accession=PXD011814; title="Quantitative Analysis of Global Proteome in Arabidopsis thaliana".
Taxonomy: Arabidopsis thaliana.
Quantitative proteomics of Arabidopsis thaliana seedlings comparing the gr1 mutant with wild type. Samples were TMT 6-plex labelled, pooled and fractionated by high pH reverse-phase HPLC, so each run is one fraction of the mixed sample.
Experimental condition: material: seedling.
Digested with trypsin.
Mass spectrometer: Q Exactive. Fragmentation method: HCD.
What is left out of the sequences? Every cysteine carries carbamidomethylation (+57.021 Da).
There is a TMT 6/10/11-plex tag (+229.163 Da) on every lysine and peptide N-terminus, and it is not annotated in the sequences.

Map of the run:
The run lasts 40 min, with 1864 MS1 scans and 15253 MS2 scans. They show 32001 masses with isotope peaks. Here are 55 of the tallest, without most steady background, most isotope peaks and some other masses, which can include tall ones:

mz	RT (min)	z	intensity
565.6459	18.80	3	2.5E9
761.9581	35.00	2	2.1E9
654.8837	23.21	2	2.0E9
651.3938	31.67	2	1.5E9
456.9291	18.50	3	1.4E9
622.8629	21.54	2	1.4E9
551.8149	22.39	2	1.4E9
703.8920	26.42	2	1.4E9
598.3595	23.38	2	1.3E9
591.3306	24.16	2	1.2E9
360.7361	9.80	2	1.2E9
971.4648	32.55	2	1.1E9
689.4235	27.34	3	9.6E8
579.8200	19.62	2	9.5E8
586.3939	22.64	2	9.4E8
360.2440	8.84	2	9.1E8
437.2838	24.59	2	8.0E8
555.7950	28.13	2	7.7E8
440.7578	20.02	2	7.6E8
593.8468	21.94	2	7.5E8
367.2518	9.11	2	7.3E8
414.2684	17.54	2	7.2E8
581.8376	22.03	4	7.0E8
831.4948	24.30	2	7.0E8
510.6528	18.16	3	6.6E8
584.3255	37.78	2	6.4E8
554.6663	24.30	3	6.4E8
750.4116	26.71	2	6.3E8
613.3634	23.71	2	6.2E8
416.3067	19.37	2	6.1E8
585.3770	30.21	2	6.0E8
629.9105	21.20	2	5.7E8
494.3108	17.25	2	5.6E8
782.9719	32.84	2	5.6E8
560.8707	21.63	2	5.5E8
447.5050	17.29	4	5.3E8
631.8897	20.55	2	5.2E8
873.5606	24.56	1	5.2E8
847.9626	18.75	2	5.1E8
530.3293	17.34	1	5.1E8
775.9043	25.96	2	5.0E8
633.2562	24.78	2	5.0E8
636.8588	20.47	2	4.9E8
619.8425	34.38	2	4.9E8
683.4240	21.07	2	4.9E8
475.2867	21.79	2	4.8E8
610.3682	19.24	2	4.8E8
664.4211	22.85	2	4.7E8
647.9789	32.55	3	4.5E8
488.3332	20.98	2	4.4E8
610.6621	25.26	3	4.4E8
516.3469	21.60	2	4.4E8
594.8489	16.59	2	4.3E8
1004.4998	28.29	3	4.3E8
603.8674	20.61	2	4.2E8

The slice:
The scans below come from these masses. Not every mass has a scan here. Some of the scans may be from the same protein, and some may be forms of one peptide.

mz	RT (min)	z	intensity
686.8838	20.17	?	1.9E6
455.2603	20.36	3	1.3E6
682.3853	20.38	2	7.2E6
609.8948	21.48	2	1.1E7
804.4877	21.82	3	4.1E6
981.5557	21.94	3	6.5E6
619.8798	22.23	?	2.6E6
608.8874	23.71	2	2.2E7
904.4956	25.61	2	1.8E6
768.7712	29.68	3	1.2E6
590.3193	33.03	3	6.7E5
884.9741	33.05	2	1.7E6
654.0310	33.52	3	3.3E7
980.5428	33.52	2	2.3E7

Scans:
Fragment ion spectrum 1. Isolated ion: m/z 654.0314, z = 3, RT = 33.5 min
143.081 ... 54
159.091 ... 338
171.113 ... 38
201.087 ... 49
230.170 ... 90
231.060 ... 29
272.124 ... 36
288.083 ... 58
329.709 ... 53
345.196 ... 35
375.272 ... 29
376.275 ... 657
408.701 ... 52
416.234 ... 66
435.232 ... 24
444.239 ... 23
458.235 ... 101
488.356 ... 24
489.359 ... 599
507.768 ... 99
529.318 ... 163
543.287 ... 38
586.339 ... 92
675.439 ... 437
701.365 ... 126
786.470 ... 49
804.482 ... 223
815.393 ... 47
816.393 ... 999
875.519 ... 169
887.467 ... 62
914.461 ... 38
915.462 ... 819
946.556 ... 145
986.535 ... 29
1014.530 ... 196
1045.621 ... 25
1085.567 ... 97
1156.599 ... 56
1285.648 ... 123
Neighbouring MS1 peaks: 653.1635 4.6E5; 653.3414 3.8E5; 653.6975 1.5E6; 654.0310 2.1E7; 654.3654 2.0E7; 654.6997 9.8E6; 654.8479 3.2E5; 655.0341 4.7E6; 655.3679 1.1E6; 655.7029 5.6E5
Possible peptides: {"DALGN[Deamidated]DVVAAEWLK": "99%"}
Assigned peaks:
m/z 143.081: internal-AA
m/z 159.091: Imm-W
m/z 171.113: internal-LG
m/z 201.087: internal-AE
m/z 230.170: cleaved tag
m/z 231.060: internal-N[Deamidated]D
m/z 272.124: internal-AAE
m/z 288.083: internal-GN[Deamidated]D
m/z 329.709: y3-NH3++
m/z 345.196: b1
m/z 376.275: y1
m/z 416.234: b2
m/z 489.359: y2
m/z 529.318: b3
m/z 586.339: b4
m/z 675.439: y3
m/z 701.365: b5
m/z 786.470: y4-H2O
m/z 804.482: y4
m/z 816.393: b6
m/z 875.519: y5
m/z 887.467: a7
m/z 915.462: b7
m/z 946.556: y6
m/z 986.535: a8
m/z 1014.530: b8
m/z 1045.621: y7
m/z 1085.567: b9
m/z 1156.599: b10
m/z 1285.648: b11

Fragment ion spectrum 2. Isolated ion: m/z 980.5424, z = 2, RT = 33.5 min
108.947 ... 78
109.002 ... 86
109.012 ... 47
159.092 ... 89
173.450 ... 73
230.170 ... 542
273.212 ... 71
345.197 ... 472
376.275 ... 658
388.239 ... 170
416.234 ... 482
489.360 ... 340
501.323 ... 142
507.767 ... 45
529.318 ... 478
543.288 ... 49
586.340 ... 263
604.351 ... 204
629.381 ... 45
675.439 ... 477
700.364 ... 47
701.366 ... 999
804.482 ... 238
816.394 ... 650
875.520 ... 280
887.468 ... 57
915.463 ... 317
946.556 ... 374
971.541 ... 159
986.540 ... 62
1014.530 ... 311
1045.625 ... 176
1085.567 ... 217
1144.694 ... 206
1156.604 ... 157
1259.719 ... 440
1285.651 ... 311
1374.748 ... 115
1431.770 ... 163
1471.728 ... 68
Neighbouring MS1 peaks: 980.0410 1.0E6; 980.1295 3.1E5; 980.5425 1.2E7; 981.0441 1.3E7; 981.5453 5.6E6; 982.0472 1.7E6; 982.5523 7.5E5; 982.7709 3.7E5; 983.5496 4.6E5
The same neutral mass as scan 1, in a different charge state and at about the same time. The peaks in common include that scan's b11, y1, y2, y3, y4, y5, y6 and y7.
Possible peptides: {"DALGN[Deamidated]DVVAAEWLK": "99%"}
Assigned peaks:
m/z 159.092: Imm-W
m/z 230.170: cleaved tag
m/z 345.197: b1
m/z 376.275: y1
m/z 388.239: a2
m/z 416.234: b2
m/z 489.360: y2
m/z 501.323: a3
m/z 529.318: b3
m/z 586.340: b4
m/z 675.439: y3
m/z 701.366: b5
m/z 804.482: y4
m/z 816.394: b6
m/z 875.520: y5
m/z 887.468: a7
m/z 915.463: b7
m/z 946.556: y6
m/z 971.541: precursor-H2O++
m/z 986.540: a8
m/z 1014.530: b8
m/z 1045.625: y7
m/z 1085.567: b9
m/z 1144.694: y8
m/z 1156.604: b10
m/z 1259.719: y9
m/z 1285.651: b11
m/z 1374.748: y10
m/z 1431.770: y11
m/z 1471.728: b12

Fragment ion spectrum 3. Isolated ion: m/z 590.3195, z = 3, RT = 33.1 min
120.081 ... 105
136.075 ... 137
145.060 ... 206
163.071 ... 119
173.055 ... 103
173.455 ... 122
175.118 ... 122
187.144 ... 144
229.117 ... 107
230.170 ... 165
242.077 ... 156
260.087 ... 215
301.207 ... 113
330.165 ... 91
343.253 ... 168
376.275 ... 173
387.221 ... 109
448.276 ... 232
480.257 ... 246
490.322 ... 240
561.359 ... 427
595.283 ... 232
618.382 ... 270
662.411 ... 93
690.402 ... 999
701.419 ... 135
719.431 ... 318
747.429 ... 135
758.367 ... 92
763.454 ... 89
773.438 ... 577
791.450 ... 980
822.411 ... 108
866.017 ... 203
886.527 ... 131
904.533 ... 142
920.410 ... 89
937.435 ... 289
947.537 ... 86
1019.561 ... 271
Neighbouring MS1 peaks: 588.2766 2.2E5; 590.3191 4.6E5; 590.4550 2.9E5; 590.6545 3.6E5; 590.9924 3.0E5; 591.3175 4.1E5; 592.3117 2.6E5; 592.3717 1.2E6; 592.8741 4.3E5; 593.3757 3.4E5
Possible peptides: {"LFQTIDNLDYAAR": "99%"}
Assigned peaks:
m/z 120.081: Imm-F
m/z 136.075: Imm-Y
m/z 175.118: y1
m/z 230.170: cleaved tag
m/z 330.165: internal-TID
m/z 343.253: b1
m/z 480.257: y4
m/z 490.322: b2
m/z 595.283: y5
m/z 618.382: b3
m/z 701.419: b4-H2O
m/z 719.431: b4
m/z 822.411: y7
m/z 920.410: y8-NH3
m/z 937.435: y8
m/z 947.537: b6

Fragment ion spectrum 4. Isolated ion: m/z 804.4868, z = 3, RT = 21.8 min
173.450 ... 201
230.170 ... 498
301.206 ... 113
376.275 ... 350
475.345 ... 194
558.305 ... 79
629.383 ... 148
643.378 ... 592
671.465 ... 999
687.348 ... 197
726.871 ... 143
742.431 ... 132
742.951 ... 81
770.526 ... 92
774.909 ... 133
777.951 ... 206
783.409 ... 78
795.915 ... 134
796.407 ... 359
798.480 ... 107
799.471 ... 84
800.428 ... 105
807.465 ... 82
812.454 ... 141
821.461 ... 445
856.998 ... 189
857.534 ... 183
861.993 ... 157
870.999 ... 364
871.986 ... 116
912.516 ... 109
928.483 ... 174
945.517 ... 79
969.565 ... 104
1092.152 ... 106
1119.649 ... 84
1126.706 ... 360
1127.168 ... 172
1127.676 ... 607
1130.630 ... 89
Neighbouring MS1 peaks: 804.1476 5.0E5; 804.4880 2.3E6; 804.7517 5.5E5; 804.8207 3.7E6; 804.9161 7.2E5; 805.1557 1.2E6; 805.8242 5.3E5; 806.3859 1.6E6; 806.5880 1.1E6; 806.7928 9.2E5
Possible peptides: {"AQEEIQKPTASVPVVK": "99%"}
Assigned peaks:
m/z 230.170: cleaved tag
m/z 301.206: b1
m/z 376.275: y1
m/z 475.345: y2
m/z 558.305: b3
m/z 643.378: b7++
m/z 671.465: y4
m/z 687.348: b4
m/z 742.431: b9++
m/z 770.526: y5
m/z 777.951: b10++
m/z 783.409: b5-NH3
m/z 798.480: precursor-H2O+++
m/z 800.428: b5
m/z 812.454: b11-H2O++
m/z 821.461: b11++
m/z 861.993: b12-H2O++
m/z 870.999: b12++
m/z 928.483: b6
m/z 1126.706: y9

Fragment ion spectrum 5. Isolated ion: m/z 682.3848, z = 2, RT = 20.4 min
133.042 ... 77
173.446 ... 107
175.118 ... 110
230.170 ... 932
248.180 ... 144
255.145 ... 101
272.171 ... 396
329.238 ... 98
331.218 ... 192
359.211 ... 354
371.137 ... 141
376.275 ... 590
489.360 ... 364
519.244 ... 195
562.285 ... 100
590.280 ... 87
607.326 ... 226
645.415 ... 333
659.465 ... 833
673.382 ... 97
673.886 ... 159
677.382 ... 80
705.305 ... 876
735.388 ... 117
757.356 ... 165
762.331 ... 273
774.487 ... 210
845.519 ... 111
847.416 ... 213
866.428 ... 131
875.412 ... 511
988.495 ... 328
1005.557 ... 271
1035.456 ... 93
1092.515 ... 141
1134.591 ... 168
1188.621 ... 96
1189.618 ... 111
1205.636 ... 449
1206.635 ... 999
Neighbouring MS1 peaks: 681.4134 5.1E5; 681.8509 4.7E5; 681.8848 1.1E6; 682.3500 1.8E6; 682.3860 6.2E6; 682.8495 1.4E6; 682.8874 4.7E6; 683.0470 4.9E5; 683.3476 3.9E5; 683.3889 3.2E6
Possible peptides: {"ECADGIIK": "99%"}
Assigned peaks:
m/z 133.042: Imm-C(cam)
m/z 230.170: cleaved tag
m/z 331.218: a1
m/z 359.211: b1
m/z 376.275: y1
m/z 489.360: y2
m/z 519.244: b2
m/z 562.285: a3
m/z 590.280: b3
m/z 659.465: y4
m/z 673.382: precursor-H2O++
m/z 705.305: b4
m/z 762.331: b5
m/z 774.487: y5
m/z 845.519: y6
m/z 847.416: a6
m/z 875.412: b6
m/z 988.495: b7
m/z 1005.557: y7

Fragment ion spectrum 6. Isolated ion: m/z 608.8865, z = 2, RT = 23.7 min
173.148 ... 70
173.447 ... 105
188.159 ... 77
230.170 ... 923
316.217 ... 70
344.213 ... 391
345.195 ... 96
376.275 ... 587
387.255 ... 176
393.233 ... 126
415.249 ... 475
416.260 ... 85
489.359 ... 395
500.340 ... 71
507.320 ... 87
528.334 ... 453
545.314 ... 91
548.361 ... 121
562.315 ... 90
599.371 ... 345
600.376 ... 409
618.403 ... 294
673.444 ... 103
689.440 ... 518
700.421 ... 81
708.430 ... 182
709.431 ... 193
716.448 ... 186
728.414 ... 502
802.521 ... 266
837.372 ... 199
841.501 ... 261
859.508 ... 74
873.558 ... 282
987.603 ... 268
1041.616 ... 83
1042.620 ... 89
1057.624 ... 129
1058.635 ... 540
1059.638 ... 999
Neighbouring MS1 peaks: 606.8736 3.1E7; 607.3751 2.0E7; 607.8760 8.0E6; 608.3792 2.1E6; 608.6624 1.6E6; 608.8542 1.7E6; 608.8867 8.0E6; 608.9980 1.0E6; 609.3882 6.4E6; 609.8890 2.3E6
Possible peptides: {"NALAELK": "99%"}
Assigned peaks:
m/z 230.170: cleaved tag
m/z 316.217: a1
m/z 344.213: b1
m/z 376.275: y1
m/z 387.255: a2
m/z 415.249: b2
m/z 489.359: y2
m/z 500.340: a3
m/z 528.334: b3
m/z 599.371: b4
m/z 600.376: precursor-NH3++
m/z 618.403: y3
m/z 689.440: y4
m/z 700.421: a5
m/z 728.414: b5
m/z 802.521: y5
m/z 841.501: b6
m/z 873.558: y6

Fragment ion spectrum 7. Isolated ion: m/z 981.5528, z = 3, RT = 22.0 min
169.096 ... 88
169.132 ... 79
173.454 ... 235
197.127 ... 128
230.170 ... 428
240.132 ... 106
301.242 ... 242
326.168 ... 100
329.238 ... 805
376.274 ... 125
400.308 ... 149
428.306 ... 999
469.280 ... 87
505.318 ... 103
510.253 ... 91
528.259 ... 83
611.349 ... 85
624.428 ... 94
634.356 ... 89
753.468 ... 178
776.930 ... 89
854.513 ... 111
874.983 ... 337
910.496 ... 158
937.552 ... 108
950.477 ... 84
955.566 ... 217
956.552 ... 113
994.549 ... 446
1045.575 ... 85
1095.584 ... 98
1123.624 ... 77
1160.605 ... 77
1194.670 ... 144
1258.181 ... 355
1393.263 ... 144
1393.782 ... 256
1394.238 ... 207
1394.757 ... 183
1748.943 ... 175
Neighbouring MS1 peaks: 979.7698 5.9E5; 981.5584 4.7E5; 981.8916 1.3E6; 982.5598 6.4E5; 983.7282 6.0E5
Possible peptides: {"VVPVETTPAAPVTTETKEEEK": "99%"}
Assigned peaks:
m/z 169.096: internal-PA
m/z 169.132: internal-VP-CO
m/z 197.127: internal-VP
m/z 230.170: cleaved tag
m/z 240.132: internal-PAA
m/z 301.242: a1
m/z 326.168: internal-PVE
m/z 329.238: b1
m/z 376.274: y1
m/z 400.308: a2
m/z 428.306: b2
m/z 505.318: y2
m/z 611.349: y6++
m/z 624.428: b4
m/z 634.356: y3
m/z 753.468: b5
m/z 776.930: y9++
m/z 854.513: b6
m/z 874.983: y11++
m/z 910.496: y12++
m/z 937.552: b7-H2O
m/z 955.566: b7
m/z 994.549: y14++
m/z 1095.584: y16++
m/z 1194.670: b10
m/z 1258.181: y19++
m/z 1748.943: y11

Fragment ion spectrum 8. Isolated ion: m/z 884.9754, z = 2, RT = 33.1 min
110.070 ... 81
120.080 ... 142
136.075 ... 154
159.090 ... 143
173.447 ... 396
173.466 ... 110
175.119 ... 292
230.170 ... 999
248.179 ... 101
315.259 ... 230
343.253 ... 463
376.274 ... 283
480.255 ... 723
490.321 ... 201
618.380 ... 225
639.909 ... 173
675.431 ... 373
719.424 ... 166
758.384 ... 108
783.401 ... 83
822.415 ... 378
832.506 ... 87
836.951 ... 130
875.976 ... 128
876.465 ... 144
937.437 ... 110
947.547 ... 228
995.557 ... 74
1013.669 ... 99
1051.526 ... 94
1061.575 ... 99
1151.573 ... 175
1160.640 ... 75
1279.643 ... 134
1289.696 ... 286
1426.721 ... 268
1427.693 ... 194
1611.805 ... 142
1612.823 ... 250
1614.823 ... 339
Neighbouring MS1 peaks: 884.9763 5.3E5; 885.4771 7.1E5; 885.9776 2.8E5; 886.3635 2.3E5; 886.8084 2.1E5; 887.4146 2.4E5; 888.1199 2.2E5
Same neutral mass as scan 3, at another charge and at about the same time. Recurring here: that scan's b2, b3, b4, b6, y1, y4, y7 and y8.
Possible peptides: {"LFQTIDNLDYAAR": "99%"}
Assigned peaks:
m/z 120.080: Imm-F
m/z 136.075: Imm-Y
m/z 175.119: y1
m/z 230.170: cleaved tag
m/z 315.259: a1
m/z 343.253: b1
m/z 480.255: y4
m/z 490.321: b2
m/z 618.380: b3
m/z 719.424: b4
m/z 822.415: y7
m/z 832.506: b5
m/z 875.976: precursor-H2O++
m/z 876.465: precursor-NH3++
m/z 937.437: y8
m/z 947.547: b6
m/z 1061.575: b7
m/z 1151.573: y10
m/z 1279.643: y11
m/z 1289.696: b9
m/z 1426.721: y12

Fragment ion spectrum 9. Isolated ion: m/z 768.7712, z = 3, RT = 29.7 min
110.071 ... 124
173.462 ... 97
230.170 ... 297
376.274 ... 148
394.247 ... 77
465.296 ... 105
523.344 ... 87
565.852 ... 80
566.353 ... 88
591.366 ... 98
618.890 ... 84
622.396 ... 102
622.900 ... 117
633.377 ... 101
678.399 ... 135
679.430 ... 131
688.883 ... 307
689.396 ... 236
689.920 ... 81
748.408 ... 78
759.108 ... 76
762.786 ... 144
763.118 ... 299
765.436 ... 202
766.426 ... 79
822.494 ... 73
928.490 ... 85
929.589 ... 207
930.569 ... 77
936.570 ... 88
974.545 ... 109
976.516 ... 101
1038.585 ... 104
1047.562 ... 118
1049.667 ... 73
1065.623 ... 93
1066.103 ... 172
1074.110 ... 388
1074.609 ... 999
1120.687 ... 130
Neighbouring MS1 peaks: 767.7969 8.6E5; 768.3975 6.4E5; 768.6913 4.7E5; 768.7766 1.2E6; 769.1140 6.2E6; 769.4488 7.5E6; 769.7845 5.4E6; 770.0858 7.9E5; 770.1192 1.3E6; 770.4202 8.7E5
Possible peptides: {"GPAPLSLALAHADIDEAGK": "90%"}
Assigned peaks:
m/z 110.071: Imm-H
m/z 230.170: cleaved tag
m/z 376.274: y1
m/z 633.377: y4
m/z 748.408: y5
m/z 936.570: b8
m/z 976.516: y7
m/z 1047.562: y8
m/z 1049.667: b9
m/z 1120.687: b10

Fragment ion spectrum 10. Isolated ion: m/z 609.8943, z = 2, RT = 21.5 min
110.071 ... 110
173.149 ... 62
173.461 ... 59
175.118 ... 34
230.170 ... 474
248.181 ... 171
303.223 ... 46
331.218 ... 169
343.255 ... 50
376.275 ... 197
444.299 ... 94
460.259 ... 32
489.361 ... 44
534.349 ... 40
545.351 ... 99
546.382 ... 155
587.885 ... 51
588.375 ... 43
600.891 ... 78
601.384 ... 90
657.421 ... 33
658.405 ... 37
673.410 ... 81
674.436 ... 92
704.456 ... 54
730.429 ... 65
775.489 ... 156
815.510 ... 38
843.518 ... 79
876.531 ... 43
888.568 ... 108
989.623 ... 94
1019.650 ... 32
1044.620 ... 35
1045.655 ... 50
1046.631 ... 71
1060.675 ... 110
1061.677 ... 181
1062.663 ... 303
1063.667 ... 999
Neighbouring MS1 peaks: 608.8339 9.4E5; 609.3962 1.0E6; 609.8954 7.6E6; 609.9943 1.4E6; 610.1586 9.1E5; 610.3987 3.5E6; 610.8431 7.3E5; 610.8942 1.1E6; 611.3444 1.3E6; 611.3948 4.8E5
Possible peptides: {"TLTQGLK": "99%"}
Assigned peaks:
m/z 230.170: cleaved tag
m/z 303.223: a1
m/z 331.218: b1
m/z 376.275: y1
m/z 444.299: b2
m/z 489.361: y2
m/z 545.351: b3
m/z 546.382: y3
m/z 600.891: precursor-H2O++
m/z 601.384: precursor-NH3++
m/z 657.421: y4-NH3
m/z 673.410: b4
m/z 674.436: y4
m/z 730.429: b5
m/z 775.489: y5
m/z 843.518: b6
m/z 888.568: y6

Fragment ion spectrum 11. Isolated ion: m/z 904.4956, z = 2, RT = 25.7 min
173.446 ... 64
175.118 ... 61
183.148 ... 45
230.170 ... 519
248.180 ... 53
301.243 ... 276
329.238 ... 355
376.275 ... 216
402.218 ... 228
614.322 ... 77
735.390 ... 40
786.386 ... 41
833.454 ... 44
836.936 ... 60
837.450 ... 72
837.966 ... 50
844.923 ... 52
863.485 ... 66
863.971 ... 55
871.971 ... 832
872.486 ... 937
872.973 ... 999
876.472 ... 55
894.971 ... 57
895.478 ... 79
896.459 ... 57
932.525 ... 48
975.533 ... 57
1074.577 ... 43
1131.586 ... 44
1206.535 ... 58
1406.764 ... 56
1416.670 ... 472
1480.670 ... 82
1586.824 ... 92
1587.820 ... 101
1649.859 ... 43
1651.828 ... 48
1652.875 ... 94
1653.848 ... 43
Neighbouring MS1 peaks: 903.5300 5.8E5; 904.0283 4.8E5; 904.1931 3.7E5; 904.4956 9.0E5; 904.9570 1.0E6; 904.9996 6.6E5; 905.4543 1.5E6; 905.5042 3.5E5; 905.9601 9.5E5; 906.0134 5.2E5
Possible peptides: {"GDPTYLVVENDK": "90%"}
Assigned peaks:
m/z 230.170: cleaved tag
m/z 376.275: y1
m/z 402.218: b2
m/z 833.454: y5
m/z 876.472: b6
m/z 932.525: y6
m/z 975.533: b7
m/z 1406.764: y10

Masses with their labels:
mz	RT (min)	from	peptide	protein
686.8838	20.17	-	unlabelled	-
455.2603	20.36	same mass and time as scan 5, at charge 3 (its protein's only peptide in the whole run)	ECADGIIK	VSR1 (rests on one peptide)
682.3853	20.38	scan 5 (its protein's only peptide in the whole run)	ECADGIIK	VSR1 (rests on one peptide)
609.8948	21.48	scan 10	TLTQGLK	petC
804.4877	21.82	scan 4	AQEEIQKPTASVPVVK	PATL2
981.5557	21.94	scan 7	VVPVETTPAAPVTTETKEEEK	PATL2
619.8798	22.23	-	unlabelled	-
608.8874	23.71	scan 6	NALAELK	PATL2
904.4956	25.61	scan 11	GDPTYLVVENDK	petC
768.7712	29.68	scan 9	GPAPLSLALAHADIDEAGK	petC
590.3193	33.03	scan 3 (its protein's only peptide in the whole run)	LFQTIDNLDYAAR	PSBQ2 (rests on one peptide)
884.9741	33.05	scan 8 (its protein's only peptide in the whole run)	LFQTIDNLDYAAR	PSBQ2 (rests on one peptide)
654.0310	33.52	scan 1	DALGN[Deamidated]DVVAAEWLK	petC
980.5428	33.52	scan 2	DALGN[Deamidated]DVVAAEWLK	petC

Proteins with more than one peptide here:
- Scans 1, 2, 9, 10 and 11: 4 peptides of Cytochrome b6-f complex iron-sulfur subunit, chloroplastic (petC, Q9ZR03). These scans cover residues 107-120, 128-146 and 191-209 of its 229 residues.
- Scans 4, 6 and 7: 3 peptides of Patellin-2 (PATL2, Q56ZI2). These scans cover residues 2-17, 96-102 and 230-250 of its 683 residues.